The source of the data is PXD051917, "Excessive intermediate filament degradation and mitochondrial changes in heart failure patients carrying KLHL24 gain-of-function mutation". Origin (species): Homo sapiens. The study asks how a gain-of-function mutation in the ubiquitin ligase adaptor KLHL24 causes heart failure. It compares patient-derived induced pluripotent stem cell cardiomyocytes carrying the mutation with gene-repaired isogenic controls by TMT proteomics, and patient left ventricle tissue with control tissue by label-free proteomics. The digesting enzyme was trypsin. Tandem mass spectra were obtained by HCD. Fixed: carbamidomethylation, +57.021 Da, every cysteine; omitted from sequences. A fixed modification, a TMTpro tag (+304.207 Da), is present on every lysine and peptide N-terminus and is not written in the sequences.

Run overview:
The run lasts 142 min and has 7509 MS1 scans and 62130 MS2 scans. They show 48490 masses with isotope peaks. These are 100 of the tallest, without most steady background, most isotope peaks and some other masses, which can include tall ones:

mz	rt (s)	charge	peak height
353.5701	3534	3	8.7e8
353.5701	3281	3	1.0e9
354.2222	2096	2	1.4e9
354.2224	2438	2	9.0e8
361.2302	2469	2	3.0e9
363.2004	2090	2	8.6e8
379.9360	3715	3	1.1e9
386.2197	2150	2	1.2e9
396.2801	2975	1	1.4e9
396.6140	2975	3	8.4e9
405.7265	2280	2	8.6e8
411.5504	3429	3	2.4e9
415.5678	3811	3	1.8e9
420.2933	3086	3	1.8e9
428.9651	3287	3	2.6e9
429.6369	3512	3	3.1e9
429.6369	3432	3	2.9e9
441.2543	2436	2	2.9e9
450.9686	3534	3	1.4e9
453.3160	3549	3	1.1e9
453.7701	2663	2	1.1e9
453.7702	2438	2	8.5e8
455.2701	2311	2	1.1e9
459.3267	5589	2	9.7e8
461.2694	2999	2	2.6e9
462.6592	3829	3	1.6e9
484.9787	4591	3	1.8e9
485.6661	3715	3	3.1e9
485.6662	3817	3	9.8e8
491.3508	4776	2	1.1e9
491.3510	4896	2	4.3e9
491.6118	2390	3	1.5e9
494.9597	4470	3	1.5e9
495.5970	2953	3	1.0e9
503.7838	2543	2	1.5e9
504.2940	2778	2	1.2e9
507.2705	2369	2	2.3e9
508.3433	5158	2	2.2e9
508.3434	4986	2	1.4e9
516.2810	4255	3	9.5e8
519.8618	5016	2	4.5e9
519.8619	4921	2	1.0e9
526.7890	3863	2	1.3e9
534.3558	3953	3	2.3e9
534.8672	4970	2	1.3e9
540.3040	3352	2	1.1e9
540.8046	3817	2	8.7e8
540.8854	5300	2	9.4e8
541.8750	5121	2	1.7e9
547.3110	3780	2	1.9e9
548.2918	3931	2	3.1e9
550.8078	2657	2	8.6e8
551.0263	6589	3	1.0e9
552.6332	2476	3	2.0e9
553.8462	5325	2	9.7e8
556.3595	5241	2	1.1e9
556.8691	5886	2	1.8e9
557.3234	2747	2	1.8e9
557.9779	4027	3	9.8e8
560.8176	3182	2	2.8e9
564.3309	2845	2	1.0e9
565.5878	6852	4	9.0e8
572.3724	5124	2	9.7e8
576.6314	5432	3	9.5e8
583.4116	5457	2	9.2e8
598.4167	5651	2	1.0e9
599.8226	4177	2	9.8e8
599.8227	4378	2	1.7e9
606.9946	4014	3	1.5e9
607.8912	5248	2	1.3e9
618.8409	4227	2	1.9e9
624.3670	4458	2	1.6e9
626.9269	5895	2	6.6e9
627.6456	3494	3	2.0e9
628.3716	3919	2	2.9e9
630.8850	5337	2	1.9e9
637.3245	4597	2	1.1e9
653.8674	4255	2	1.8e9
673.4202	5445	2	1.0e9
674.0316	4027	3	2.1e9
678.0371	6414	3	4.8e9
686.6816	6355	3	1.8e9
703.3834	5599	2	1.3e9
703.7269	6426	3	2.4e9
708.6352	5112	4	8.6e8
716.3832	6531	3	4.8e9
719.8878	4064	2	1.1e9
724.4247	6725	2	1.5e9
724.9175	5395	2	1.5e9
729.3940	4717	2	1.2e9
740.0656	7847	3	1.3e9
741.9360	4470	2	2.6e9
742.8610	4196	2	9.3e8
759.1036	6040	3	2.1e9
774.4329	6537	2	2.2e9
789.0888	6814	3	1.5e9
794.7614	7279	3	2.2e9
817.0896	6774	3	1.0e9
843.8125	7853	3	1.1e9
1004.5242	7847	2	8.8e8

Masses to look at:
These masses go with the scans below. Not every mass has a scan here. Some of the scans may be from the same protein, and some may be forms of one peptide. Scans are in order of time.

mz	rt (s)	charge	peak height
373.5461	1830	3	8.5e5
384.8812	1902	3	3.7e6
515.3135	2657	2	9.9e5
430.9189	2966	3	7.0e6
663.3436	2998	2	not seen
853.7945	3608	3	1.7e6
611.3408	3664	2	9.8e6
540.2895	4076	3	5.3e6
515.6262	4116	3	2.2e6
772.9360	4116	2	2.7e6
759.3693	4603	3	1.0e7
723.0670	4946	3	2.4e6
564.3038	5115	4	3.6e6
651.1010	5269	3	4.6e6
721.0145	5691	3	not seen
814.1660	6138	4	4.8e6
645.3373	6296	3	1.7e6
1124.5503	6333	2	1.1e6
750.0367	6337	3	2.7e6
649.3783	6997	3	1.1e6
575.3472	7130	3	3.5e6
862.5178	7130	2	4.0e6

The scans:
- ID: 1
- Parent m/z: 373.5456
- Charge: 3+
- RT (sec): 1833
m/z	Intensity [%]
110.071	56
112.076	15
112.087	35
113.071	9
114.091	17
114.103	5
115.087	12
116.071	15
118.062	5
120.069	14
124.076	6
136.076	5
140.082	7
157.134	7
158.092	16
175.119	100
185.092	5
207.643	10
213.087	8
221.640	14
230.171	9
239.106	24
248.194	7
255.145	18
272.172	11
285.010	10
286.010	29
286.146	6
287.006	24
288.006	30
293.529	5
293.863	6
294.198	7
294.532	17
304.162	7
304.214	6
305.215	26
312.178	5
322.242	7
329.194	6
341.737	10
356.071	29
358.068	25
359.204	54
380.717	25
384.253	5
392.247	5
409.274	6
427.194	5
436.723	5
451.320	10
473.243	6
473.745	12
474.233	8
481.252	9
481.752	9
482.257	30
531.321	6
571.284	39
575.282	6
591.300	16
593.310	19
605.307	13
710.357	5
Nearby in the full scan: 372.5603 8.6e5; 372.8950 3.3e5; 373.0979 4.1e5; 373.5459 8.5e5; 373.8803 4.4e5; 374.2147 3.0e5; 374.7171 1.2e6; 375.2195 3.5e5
Assignment: SRPDSPR [99%]
Fragment matches: 175.119: y1 | 272.172: y2 | 359.204: y3 | 474.233: y4 | 571.284: y5 | 286.146: y5++ | 392.247: b1 | 380.717: b4++ | 158.092: y1-NH3 | 255.145: y2-NH3 | 710.357: y6-NH3 | 531.321: b2-NH3 | 112.087: immonium R-NH3 | 305.215: intact tag

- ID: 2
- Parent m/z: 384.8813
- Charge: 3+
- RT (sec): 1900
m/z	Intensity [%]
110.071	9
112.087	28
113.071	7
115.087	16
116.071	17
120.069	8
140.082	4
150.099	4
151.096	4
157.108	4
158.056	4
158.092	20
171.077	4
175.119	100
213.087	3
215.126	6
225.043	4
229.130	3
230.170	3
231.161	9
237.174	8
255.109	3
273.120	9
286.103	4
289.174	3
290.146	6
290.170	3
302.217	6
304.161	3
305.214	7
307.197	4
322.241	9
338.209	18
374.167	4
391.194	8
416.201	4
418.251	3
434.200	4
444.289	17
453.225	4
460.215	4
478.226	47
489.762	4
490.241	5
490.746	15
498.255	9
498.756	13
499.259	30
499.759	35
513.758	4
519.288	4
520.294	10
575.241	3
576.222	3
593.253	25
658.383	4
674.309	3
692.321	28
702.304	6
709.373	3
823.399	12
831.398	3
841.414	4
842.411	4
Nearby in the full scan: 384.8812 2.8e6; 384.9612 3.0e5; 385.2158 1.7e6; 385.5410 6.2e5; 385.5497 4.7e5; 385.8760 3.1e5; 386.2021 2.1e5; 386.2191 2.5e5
Assignment: RVDSTDR [99%]
Fragment matches: 175.119: y1 | 290.146: y2 | 391.194: y3 | 478.226: y4 | 593.253: y5 | 692.321: y6 | 231.161: b1++ | 338.209: b3++ | 489.762: b6++ | 157.108: y1-H2O | 158.092: y1-NH3 | 273.120: y2-NH3 | 374.167: y3-NH3 | 460.215: y4-H2O | 575.241: y5-H2O | 576.222: y5-NH3 | 674.309: y6-H2O | 658.383: b3-NH3 | 112.087: immonium R-NH3 | 305.214: intact tag

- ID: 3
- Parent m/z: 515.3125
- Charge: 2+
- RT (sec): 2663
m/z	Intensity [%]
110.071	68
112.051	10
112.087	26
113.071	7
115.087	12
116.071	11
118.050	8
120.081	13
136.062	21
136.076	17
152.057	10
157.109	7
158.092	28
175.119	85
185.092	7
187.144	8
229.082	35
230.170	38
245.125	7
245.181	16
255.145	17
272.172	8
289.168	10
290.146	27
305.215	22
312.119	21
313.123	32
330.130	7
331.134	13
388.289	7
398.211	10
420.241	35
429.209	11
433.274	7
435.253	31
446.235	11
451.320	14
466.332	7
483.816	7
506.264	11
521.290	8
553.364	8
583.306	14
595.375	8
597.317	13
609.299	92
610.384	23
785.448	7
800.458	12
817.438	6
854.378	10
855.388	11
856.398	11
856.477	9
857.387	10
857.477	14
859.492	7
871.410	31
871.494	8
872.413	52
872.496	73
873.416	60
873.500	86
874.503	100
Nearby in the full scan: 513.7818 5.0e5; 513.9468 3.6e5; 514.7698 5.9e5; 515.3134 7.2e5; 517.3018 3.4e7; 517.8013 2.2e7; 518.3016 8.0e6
Assignment: no reliable match

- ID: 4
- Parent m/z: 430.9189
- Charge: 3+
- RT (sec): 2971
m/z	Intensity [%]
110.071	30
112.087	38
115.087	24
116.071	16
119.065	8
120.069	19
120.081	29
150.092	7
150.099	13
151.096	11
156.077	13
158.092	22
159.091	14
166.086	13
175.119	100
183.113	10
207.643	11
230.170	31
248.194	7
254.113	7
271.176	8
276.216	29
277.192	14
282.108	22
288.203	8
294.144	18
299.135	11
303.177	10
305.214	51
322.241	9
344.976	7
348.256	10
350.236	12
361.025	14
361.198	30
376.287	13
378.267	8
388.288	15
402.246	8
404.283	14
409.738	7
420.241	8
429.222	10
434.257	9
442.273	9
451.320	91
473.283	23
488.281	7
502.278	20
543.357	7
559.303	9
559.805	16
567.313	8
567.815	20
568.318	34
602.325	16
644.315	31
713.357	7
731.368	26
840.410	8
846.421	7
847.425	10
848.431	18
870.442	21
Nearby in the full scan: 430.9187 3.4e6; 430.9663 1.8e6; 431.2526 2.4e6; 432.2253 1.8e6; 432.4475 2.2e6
Assignment: VREEANIR [99%]
Fragment matches: 175.119: y1 | 288.203: y2 | 402.246: y3 | 473.283: y4 | 602.325: y5 | 731.368: y6 | 404.283: b1 | 409.738: b4++ | 502.278: b6++ | 158.092: y1-NH3 | 271.176: y2-NH3 | 713.357: y6-H2O | 870.442: y7-NH3 | 543.357: b2-NH3 | 376.287: a1 | 112.087: immonium R-NH3 | 305.214: intact tag

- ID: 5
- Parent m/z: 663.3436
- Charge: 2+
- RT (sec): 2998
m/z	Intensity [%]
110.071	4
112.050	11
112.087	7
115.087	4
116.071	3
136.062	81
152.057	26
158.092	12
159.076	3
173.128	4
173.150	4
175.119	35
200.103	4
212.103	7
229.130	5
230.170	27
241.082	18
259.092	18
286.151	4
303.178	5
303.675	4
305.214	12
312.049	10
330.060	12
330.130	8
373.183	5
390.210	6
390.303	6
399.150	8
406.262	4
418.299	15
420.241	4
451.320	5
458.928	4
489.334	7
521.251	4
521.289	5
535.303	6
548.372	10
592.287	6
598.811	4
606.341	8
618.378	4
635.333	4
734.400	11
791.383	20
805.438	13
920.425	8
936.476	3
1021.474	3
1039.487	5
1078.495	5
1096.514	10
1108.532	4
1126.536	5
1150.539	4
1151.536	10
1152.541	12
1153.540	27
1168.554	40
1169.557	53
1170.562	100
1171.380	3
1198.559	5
Assignment: TEAQAMSGAR [99%]
Fragment matches: 175.119: y1 | 303.178: y3 | 390.210: y4 | 521.251: y5 | 592.287: y6 | 791.383: y8 | 920.425: y9 | 406.262: b1 | 535.303: b2 | 606.341: b3 | 734.400: b4 | 805.438: b5 | 936.476: b6 | 158.092: y1-NH3 | 229.130: y2-NH3 | 286.151: y3-NH3 | 373.183: y4-NH3 | 112.087: immonium R-NH3 | 305.214: intact tag

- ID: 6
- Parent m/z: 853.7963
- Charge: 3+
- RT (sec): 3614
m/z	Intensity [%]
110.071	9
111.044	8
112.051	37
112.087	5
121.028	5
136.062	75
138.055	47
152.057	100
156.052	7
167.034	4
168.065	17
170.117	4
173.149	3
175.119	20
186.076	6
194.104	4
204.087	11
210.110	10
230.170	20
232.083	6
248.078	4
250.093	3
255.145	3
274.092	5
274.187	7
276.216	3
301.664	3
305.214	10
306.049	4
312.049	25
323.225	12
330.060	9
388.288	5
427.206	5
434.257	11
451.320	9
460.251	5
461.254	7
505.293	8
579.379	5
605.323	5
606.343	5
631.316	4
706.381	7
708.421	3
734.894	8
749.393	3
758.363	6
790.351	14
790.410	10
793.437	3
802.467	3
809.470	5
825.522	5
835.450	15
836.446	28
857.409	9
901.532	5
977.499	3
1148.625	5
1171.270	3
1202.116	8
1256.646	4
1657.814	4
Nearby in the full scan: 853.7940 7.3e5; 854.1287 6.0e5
Assignment: EAKTEEDGPANTEQK [90%]
Fragment matches: 451.320: y1 | 579.379: y2 | 708.421: y3 | 809.470: y4 | 1148.625: y8 | 434.257: b1 | 505.293: b2 | 706.381: b7++ | 734.894: b8++ | 305.214: intact tag

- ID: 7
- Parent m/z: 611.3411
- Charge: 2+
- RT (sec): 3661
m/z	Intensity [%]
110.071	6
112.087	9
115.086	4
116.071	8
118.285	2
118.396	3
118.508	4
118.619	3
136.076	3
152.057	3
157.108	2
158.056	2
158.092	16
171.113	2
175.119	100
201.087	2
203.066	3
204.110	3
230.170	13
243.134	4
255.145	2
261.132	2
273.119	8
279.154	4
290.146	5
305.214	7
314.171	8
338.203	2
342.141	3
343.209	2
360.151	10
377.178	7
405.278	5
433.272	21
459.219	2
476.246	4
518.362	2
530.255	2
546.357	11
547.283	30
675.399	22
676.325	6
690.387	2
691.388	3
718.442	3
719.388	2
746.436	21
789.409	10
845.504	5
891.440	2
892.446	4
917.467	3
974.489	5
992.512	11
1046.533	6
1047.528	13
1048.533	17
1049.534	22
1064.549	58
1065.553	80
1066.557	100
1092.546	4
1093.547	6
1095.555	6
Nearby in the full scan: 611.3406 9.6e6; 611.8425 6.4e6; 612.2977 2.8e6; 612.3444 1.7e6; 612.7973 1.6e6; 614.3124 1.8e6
Assignment: QLEAVSDR [99%]
Fragment matches: 175.119: y1 | 290.146: y2 | 377.178: y3 | 476.246: y4 | 547.283: y5 | 676.325: y6 | 789.409: y7 | 433.272: b1 | 546.357: b2 | 675.399: b3 | 746.436: b4 | 845.504: b5 | 157.108: y1-H2O | 158.092: y1-NH3 | 273.119: y2-NH3 | 360.151: y3-NH3 | 459.219: y4-NH3 | 530.255: y5-NH3 | 405.278: a1 | 518.362: a2 | 718.442: a4 | 314.171: internal-LEA | 112.087: immonium R-NH3 | 305.214: intact tag

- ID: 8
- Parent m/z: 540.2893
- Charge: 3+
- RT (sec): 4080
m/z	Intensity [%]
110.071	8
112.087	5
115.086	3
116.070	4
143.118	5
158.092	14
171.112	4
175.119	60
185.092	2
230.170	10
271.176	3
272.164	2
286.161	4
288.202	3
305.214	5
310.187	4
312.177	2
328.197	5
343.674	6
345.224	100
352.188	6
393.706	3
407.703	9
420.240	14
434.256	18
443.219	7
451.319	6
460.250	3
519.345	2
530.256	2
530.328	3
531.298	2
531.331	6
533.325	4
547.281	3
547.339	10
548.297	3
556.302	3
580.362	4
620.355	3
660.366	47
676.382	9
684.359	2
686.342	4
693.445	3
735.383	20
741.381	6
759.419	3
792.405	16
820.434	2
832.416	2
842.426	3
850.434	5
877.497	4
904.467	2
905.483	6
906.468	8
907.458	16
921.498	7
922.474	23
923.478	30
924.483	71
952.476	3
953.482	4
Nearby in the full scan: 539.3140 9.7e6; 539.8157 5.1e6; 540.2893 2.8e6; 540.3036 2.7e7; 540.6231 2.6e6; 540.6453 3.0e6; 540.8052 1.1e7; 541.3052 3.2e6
Assignment: EIETTGQIMHR [99%]
Fragment matches: 175.119: y1 | 312.177: y2 | 443.219: y3 | 556.302: y4 | 684.359: y5 | 741.381: y6 | 842.426: y7 | 434.256: b1 | 547.339: b2 | 676.382: b3 | 158.092: y1-NH3 | 759.419: b4-H2O | 519.345: a2 | 110.071: immonium H | 112.087: immonium R-NH3 | 305.214: intact tag
Probable second peptide in the scan: DLSDGLR (2+, m/z 540.30): 288.202: y2 | 345.224: y3 | 460.250: y4 | 533.325: b2 | 547.281: y5 | 620.355: b3 | 660.366: y6 | 735.383: b4 | 792.405: b5 | 905.483: b6

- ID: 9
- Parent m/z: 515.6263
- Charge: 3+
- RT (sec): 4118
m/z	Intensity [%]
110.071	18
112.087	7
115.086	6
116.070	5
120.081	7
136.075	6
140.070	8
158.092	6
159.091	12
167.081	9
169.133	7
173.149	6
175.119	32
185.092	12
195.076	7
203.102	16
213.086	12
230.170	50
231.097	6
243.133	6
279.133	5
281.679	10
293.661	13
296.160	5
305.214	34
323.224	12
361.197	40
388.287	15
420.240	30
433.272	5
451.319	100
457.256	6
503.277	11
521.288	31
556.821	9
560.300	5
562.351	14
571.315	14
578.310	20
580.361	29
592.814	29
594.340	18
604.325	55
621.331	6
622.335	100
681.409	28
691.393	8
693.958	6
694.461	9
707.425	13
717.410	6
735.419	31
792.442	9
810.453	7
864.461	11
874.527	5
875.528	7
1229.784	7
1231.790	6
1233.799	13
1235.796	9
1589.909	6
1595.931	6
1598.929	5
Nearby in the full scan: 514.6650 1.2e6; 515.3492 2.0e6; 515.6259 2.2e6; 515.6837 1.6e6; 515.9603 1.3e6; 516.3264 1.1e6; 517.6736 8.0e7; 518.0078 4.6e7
Assignment: DTTLETEK [99%]
Fragment matches: 451.319: y1 | 580.361: y2 | 681.409: y3 | 810.453: y4 | 420.240: b1 | 521.288: b2 | 622.335: b3 | 735.419: b4 | 864.461: b5 | 562.351: y2-H2O | 281.679: y2-H2O++ | 792.442: y4-H2O | 503.277: b2-H2O | 604.325: b3-H2O | 717.410: b4-H2O | 594.340: a3 | 707.425: a4 | 185.092: internal-TT-H2O | 203.102: internal-TT | 213.086: internal-ET-H2O | 231.097: internal-ET | 243.133: internal-LE | 305.214: intact tag

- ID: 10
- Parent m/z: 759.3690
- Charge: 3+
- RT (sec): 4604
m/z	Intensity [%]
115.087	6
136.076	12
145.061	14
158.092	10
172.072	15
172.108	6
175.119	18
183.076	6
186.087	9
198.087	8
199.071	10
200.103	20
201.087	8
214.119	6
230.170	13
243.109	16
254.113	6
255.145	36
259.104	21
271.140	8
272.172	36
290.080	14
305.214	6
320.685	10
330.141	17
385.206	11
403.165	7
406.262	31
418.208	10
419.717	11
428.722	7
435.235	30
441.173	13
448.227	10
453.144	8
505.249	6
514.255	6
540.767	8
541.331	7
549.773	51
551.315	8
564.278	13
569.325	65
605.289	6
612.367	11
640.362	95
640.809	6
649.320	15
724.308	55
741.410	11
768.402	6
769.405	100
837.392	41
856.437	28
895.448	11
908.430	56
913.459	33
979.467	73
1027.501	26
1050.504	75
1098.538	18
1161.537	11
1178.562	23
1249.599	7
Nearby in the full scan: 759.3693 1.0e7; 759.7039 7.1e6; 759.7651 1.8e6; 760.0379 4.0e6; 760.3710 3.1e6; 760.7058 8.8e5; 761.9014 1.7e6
Assignment: TYAESGNAQAAAICEYPR [99%]
Fragment matches: 175.119: y1 | 272.172: y2 | 435.235: y3 | 564.278: y4 | 724.308: y5 | 837.392: y6 | 908.430: y7 | 979.467: y8 | 1050.504: y9 | 1178.562: y10 | 1249.599: y11 | 406.262: b1 | 569.325: b2 | 640.362: b3 | 769.405: b4 | 856.437: b5 | 913.459: b6 | 1027.501: b7 | 1098.538: b8 | 158.092: y1-NH3 | 255.145: y2-NH3 | 418.208: y3-NH3 | 1161.537: y10-NH3 | 551.315: b2-H2O | 895.448: b6-H2O | 541.331: a2 | 612.367: a3 | 741.410: a4 | 145.061: internal-SG | 172.072: internal-GN | 172.108: internal-AQ-CO | 183.076: internal-AE-H2O | 186.087: internal-NA | 200.103: internal-AQ | 201.087: internal-AE | 214.119: internal-AAA | 243.109: internal-GNA | 259.104: internal-SGN | 271.140: internal-AQA | 290.080: internal-CE | 330.141: internal-SGNA | 403.165: internal-ICE | 453.144: internal-CEY | 136.076: immonium Y | 305.214: intact tag

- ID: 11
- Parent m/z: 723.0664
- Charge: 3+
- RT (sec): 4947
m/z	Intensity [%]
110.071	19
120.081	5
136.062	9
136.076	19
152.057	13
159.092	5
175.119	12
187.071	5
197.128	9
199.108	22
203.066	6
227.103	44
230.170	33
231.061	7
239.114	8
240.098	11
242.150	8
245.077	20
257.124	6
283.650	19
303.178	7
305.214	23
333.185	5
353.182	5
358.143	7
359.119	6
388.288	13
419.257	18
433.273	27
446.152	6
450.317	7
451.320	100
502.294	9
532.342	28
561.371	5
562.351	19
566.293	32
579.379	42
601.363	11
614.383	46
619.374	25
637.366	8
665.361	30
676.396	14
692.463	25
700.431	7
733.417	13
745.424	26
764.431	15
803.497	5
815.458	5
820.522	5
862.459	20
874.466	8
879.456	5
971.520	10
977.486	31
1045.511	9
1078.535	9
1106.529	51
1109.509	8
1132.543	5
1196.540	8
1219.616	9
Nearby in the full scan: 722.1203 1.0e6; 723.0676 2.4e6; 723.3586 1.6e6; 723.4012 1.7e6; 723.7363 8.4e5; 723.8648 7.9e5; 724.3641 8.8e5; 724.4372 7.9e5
Assignment: QVSGGEDEIQQLQK [99%]
Fragment matches: 451.320: y1 | 579.379: y2 | 692.463: y3 | 820.522: y4 | 433.273: b1 | 532.342: b2 | 619.374: b3 | 676.396: b4 | 733.417: b5 | 862.459: b6 | 977.486: b7 | 1106.529: b8 | 1219.616: b9 | 561.371: y2-H2O | 562.351: y2-NH3 | 803.497: y4-NH3 | 601.363: b3-H2O | 1078.535: a8 | 187.071: internal-GE | 242.150: internal-IQ | 245.077: internal-ED | 257.124: internal-QQ | 359.119: internal-GGED | 305.214: intact tag

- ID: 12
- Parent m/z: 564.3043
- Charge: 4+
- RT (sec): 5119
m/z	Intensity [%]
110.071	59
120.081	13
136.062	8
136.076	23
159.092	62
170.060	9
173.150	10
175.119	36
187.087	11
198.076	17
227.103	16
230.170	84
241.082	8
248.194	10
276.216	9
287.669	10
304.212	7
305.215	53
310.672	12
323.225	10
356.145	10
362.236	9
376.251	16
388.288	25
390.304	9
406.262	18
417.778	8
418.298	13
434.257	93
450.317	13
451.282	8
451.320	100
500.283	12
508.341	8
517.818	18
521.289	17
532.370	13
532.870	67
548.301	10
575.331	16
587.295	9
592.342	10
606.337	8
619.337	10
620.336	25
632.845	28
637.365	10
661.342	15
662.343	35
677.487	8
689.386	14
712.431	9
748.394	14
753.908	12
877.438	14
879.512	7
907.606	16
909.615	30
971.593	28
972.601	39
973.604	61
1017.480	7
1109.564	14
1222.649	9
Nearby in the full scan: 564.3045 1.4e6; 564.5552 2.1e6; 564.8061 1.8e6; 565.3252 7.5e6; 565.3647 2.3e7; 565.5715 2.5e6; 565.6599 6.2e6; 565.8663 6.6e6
Assignment: EWQELDDAEKVQR [99%]
Fragment matches: 175.119: y1 | 417.778: y4++ | 517.818: y6++ | 575.331: y7++ | 632.845: y8++ | 689.386: y9++ | 753.908: y10++ | 434.257: b1 | 620.336: b2 | 748.394: b3 | 877.438: b4 | 406.262: a1 | 592.342: a2 | 159.092: immonium W | 305.215: intact tag

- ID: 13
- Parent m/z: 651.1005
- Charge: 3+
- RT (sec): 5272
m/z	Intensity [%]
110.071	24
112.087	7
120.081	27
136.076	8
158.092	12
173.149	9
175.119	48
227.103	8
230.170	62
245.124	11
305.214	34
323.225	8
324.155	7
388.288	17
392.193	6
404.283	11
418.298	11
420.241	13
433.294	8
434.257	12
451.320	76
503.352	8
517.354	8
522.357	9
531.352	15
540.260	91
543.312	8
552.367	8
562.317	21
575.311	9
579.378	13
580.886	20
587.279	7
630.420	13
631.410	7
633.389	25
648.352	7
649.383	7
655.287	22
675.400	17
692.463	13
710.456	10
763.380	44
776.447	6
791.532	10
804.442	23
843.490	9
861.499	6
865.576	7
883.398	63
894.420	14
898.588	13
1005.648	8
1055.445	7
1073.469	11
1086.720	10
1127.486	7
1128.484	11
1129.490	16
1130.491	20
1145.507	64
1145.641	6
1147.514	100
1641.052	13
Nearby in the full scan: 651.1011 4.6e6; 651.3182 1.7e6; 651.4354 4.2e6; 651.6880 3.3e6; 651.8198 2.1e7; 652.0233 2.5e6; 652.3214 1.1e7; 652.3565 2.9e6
Assignment: GAKPVVVLQK [99%]
Fragment matches: 451.320: y1 | 579.378: y2 | 692.463: y3 | 791.532: y4 | 1086.720: y7 | 865.576: b3 | 433.294: b3++ | 531.352: b5++ | 580.886: b6++ | 630.420: b7++ | 305.214: intact tag

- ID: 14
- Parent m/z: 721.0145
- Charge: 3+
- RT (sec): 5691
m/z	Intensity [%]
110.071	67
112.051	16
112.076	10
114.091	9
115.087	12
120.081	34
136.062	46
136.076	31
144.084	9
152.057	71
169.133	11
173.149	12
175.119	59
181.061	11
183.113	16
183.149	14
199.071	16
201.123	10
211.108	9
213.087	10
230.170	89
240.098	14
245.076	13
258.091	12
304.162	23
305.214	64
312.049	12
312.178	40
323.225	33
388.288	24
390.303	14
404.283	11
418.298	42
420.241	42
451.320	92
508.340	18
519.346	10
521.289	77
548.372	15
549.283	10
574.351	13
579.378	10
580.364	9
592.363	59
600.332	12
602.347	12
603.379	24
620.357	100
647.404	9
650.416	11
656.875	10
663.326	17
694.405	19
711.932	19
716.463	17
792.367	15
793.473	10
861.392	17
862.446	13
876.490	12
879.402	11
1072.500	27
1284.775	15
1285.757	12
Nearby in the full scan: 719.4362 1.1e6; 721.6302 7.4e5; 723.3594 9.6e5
Assignment: DENESPIPCFLAGDHR [99%]
Fragment matches: 175.119: y1 | 312.178: y2 | 1072.500: y9 | 420.241: b1 | 549.283: b2 | 663.326: b3 | 792.367: b4 | 879.402: b5 | 861.392: b5-H2O | 521.289: a2 | 110.071: immonium H | 120.081: immonium F | 305.214: intact tag

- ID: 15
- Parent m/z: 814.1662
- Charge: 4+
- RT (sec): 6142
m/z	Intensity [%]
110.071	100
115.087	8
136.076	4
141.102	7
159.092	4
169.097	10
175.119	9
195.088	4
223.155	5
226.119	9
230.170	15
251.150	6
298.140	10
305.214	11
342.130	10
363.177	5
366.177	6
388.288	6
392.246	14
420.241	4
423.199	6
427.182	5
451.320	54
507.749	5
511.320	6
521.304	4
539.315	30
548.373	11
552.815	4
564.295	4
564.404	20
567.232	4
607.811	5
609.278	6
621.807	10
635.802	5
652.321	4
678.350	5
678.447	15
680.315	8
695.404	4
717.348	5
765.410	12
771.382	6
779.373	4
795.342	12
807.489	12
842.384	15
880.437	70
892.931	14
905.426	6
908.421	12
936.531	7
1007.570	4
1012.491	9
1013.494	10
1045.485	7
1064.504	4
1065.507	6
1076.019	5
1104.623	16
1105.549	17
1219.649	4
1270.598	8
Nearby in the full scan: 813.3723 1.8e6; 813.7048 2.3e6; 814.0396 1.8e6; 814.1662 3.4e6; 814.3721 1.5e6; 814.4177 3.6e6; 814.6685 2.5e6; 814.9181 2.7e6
Assignment: SFPEDPQHLGEWGHLDPAEENLK [99%]
Fragment matches: 451.320: y1 | 564.404: y2 | 678.447: y3 | 807.489: y4 | 936.531: y5 | 1007.570: y6 | 1104.623: y7 | 552.815: y7++ | 1219.649: y8 | 392.246: b1 | 539.315: b2 | 765.410: b4 | 880.437: b5 | 1105.549: b7 | 621.807: b8++ | 678.350: b9++ | 771.382: b11++ | 892.931: b13++ | 717.348: b16+++ | 521.304: b2-H2O | 511.320: a2 | 141.102: internal-PA-CO | 169.097: internal-PA | 195.088: internal-GH | 223.155: internal-HL-CO | 226.119: internal-PQ | 251.150: internal-HL | 298.140: internal-PAE | 342.130: internal-PED | 363.177: internal-PQH | 366.177: internal-HLD | 423.199: internal-GHLD | 427.182: internal-PAEE | 110.071: immonium H | 159.092: immonium W | 305.214: intact tag

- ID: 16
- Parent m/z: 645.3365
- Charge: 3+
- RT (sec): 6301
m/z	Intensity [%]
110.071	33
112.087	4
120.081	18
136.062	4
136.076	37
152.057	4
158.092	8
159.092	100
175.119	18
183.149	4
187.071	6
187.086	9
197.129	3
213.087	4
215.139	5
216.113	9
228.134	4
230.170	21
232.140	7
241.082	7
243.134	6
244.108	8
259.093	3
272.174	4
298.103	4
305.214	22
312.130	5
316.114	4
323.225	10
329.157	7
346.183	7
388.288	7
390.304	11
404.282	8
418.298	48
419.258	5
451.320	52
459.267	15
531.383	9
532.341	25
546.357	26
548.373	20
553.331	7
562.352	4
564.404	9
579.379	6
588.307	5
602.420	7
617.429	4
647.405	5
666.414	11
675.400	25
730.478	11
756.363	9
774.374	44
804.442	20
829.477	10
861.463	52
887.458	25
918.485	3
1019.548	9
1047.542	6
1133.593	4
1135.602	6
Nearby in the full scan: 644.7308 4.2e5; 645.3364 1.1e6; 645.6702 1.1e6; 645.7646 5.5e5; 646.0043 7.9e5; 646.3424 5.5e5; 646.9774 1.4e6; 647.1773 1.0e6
Assignment: LQEEGWLEGELNGR [99%]
Fragment matches: 175.119: y1 | 232.140: y2 | 346.183: y3 | 459.267: y4 | 588.307: y5 | 774.374: y7 | 887.458: y8 | 418.298: b1 | 546.357: b2 | 675.400: b3 | 804.442: b4 | 861.463: b5 | 1047.542: b6 | 158.092: y1-NH3 | 329.157: y3-NH3 | 756.363: y7-H2O | 390.304: a1 | 647.405: a3 | 1019.548: a6 | 187.071: internal-EG | 215.139: internal-LE-CO | 216.113: internal-GW-CO | 228.134: internal-LN | 241.082: internal-EE-H2O | 243.134: internal-LE | 244.108: internal-GW | 259.093: internal-EE | 298.103: internal-EEG-H2O | 316.114: internal-EEG | 112.087: immonium R-NH3 | 159.092: immonium W | 305.214: intact tag

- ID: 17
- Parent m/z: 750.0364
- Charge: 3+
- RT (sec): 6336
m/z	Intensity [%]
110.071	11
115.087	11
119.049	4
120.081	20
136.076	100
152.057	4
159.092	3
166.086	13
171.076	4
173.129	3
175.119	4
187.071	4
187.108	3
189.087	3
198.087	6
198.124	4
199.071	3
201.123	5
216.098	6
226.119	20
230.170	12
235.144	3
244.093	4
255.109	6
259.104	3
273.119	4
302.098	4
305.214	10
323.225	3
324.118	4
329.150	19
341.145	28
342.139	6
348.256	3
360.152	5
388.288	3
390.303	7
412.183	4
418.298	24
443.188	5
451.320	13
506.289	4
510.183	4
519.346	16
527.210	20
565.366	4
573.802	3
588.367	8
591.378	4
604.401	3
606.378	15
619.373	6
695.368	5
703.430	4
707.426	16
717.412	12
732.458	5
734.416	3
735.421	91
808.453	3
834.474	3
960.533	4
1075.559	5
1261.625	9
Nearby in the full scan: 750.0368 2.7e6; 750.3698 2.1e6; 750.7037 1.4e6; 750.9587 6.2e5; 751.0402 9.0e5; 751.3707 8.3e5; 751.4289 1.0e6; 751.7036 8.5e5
Assignment: ITSEPQDADVTSGNTVYF [99%]
Fragment matches: 166.086: y1 | 329.150: y2 | 418.298: b1 | 519.346: b2 | 606.378: b3 | 735.421: b4 | 960.533: b6 | 1075.559: b7 | 1261.625: b9 | 588.367: b3-H2O | 717.412: b4-H2O | 390.303: a1 | 707.426: a4 | 171.076: internal-TS-H2O | 173.129: internal-VT-CO | 187.071: internal-DA | 189.087: internal-TS | 198.087: internal-NT-H2O | 198.124: internal-PQ-CO | 201.123: internal-VT | 216.098: internal-NT | 226.119: internal-PQ | 244.093: internal-QD | 255.109: internal-GNT-H2O | 259.104: internal-SGN | 273.119: internal-GNT | 302.098: internal-DAD | 341.145: internal-PQD | 360.152: internal-TSGN | 412.183: internal-PQDA | 527.210: internal-PQDAD | 120.081: immonium F | 136.076: immonium Y | 305.214: intact tag

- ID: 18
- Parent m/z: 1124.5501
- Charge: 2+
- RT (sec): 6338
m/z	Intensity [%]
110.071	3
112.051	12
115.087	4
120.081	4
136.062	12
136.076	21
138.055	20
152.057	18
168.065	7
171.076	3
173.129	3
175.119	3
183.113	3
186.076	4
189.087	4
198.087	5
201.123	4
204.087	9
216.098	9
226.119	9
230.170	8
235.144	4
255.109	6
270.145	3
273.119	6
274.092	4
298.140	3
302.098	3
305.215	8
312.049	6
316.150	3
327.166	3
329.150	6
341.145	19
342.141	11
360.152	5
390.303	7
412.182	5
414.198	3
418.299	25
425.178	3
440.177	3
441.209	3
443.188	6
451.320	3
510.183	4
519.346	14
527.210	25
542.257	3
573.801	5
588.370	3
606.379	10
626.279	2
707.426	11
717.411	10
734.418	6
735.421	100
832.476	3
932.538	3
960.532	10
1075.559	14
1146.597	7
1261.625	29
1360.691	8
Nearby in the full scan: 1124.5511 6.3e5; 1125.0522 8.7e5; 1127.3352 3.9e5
Same neutral mass as scan 17, in a different charge state and at about the same time. Shared peaks include scan 17's b1, b2, b3, b4, b6, b7, b9 and y2.
Assignment: ITSEPQDADVTSGNTVYF [99%]
Fragment matches: 329.150: y2 | 418.299: b1 | 519.346: b2 | 606.379: b3 | 735.421: b4 | 832.476: b5 | 960.532: b6 | 1075.559: b7 | 1146.597: b8 | 1261.625: b9 | 1360.691: b10 | 626.279: y5-NH3 | 588.370: b3-H2O | 717.411: b4-H2O | 390.303: a1 | 707.426: a4 | 932.538: a6 | 171.076: internal-TS-H2O | 173.129: internal-VT-CO | 183.113: internal-VT-H2O | 189.087: internal-TS | 198.087: internal-NT-H2O | 201.123: internal-VT | 216.098: internal-NT | 226.119: internal-PQ | 255.109: internal-GNT-H2O | 273.119: internal-GNT | 298.140: internal-DVT-H2O | 302.098: internal-DAD | 316.150: internal-DVT | 341.145: internal-PQD | 360.152: internal-TSGN | 412.182: internal-PQDA | 527.210: internal-PQDAD | 120.081: immonium F | 136.076: immonium Y | 305.215: intact tag

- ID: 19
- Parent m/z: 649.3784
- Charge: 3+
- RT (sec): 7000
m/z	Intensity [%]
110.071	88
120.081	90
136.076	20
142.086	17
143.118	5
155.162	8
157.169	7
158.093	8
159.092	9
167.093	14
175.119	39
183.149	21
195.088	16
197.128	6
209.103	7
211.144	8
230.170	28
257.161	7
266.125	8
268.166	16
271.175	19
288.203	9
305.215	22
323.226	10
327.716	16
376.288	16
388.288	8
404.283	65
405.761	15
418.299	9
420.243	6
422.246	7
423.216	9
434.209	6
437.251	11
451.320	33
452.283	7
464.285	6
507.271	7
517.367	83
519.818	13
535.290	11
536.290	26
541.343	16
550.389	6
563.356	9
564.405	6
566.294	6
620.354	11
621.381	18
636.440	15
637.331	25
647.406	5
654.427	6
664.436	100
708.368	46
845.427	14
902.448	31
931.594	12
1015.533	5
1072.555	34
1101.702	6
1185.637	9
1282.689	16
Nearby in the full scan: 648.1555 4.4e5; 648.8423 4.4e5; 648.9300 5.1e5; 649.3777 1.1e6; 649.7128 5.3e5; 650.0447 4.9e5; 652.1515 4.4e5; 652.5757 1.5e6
Assignment: VLFPLGLGHAAEYVR [99%]
Fragment matches: 175.119: y1 | 437.251: y3 | 566.294: y4 | 637.331: y5 | 708.368: y6 | 845.427: y7 | 423.216: y7++ | 902.448: y8 | 1015.533: y9 | 1072.555: y10 | 1185.637: y11 | 1282.689: y12 | 404.283: b1 | 517.367: b2 | 664.436: b3 | 931.594: b6 | 1101.702: b8 | 158.093: y1-NH3 | 257.161: y2-NH3 | 376.288: a1 | 636.440: a3 | 167.093: internal-GH-CO | 183.149: internal-PL-CO | 195.088: internal-GH | 209.103: internal-HA | 211.144: internal-PL | 266.125: internal-GHA | 268.166: internal-PLG | 110.071: immonium H | 120.081: immonium F | 136.076: immonium Y | 305.215: intact tag

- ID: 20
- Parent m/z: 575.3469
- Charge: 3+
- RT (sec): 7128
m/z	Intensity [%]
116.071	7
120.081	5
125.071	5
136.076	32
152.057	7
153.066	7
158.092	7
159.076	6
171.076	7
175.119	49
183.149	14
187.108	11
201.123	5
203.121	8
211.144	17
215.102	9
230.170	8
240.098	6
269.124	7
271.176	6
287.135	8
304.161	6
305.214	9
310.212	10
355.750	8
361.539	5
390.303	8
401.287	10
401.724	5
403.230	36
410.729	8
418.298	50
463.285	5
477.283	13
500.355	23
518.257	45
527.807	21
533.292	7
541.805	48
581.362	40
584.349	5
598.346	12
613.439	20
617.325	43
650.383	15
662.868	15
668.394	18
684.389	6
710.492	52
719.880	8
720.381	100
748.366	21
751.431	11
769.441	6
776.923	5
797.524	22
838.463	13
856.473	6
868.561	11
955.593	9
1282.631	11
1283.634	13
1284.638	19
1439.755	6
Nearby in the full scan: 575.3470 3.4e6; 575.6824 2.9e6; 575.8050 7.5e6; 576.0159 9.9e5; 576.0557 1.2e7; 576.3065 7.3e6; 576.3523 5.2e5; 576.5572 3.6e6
Assignment: LYSTSASPLVLLR [99%]
Fragment matches: 175.119: y1 | 401.287: y3 | 500.355: y4 | 613.439: y5 | 710.492: y6 | 355.750: y6++ | 797.524: y7 | 868.561: y8 | 955.593: y9 | 418.298: b1 | 581.362: b2 | 668.394: b3 | 769.441: b4 | 856.473: b5 | 158.092: y1-NH3 | 271.176: y2-NH3 | 650.383: b3-H2O | 751.431: b4-H2O | 838.463: b5-H2O | 390.303: a1 | 159.076: internal-SA | 183.149: internal-PL-CO | 211.144: internal-PL | 310.212: internal-PLV | 136.076: immonium Y | 305.214: intact tag
Probable second peptide in the scan: HRLQNEIEDLMVDVER (4+, m/z 575.80): 304.161: y2 | 403.230: y3 | 518.257: y4 | 617.325: y5 | 748.366: y6 | 1439.755: b9

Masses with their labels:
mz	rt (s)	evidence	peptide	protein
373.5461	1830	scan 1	SRPDSPR	NIPBL
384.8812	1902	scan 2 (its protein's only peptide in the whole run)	RVDSTDR	WWP1 (rests on one peptide)
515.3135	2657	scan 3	not assigned	-
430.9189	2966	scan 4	VREEANIR	GPRASP2
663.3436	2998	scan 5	TEAQAMSGAR	GPRASP2
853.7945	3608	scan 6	EAKTEEDGPANTEQK	ZSCAN18
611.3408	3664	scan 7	QLEAVSDR	COQ6
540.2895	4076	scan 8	EIETTGQIMHR	NIPBL
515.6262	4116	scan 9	DTTLETEK	NIPBL
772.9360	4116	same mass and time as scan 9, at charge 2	DTTLETEK	NIPBL
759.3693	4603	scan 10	TYAESGNAQAAAICEYPR	PXDN
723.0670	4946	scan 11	QVSGGEDEIQQLQK	NIPBL
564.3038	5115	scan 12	EWQELDDAEKVQR	PSMD2
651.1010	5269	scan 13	GAKPVVVLQK	NIPBL
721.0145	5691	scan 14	DENESPIPCFLAGDHR	PXDN
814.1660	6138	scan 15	SFPEDPQHLGEWGHLDPAEENLK	ZSCAN18
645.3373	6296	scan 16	LQEEGWLEGELNGR	CD2AP
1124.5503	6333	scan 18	ITSEPQDADVTSGNTVYF	PXDN
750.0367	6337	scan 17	ITSEPQDADVTSGNTVYF	PXDN
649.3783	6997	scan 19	VLFPLGLGHAAEYVR	COQ6
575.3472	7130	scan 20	LYSTSASPLVLLR	COQ6
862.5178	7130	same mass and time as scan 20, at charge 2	LYSTSASPLVLLR	COQ6

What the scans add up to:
- Scans 1, 8, 9, 11 and 13: 5 peptides of Nipped-B-like protein (NIPBL, Q6KC79). These scans cover residues 888-894, 998-1007, 1640-1653, 1683-1690 and 1709-1719 of its 2804 residues.
- Scans 4 and 5: 2 peptides of G-protein coupled receptor-associated sorting protein 2 (GPRASP2, Q96D09). These scans cover residues 64-73 and 308-315 of its 838 residues.
- Scans 6 and 15: 2 peptides of Zinc finger and SCAN domain-containing protein 18 (ZSCAN18, Q8TBC5). These scans cover residues 201-215 and 218-240 of its 510 residues.
- Scans 7, 19 and 20: 3 peptides of Ubiquinone biosynthesis monooxygenase COQ6, mitochondrial (COQ6, Q9Y2Z9). These scans cover residues 155-162, 344-358 and 433-445 of its 468 residues.
- Scans 10, 14, 17 and 18: 3 peptides of Peroxidasin homolog (PXDN, Q92626). These scans cover residues 209-226, 248-265 and 962-977 of its 1479 residues.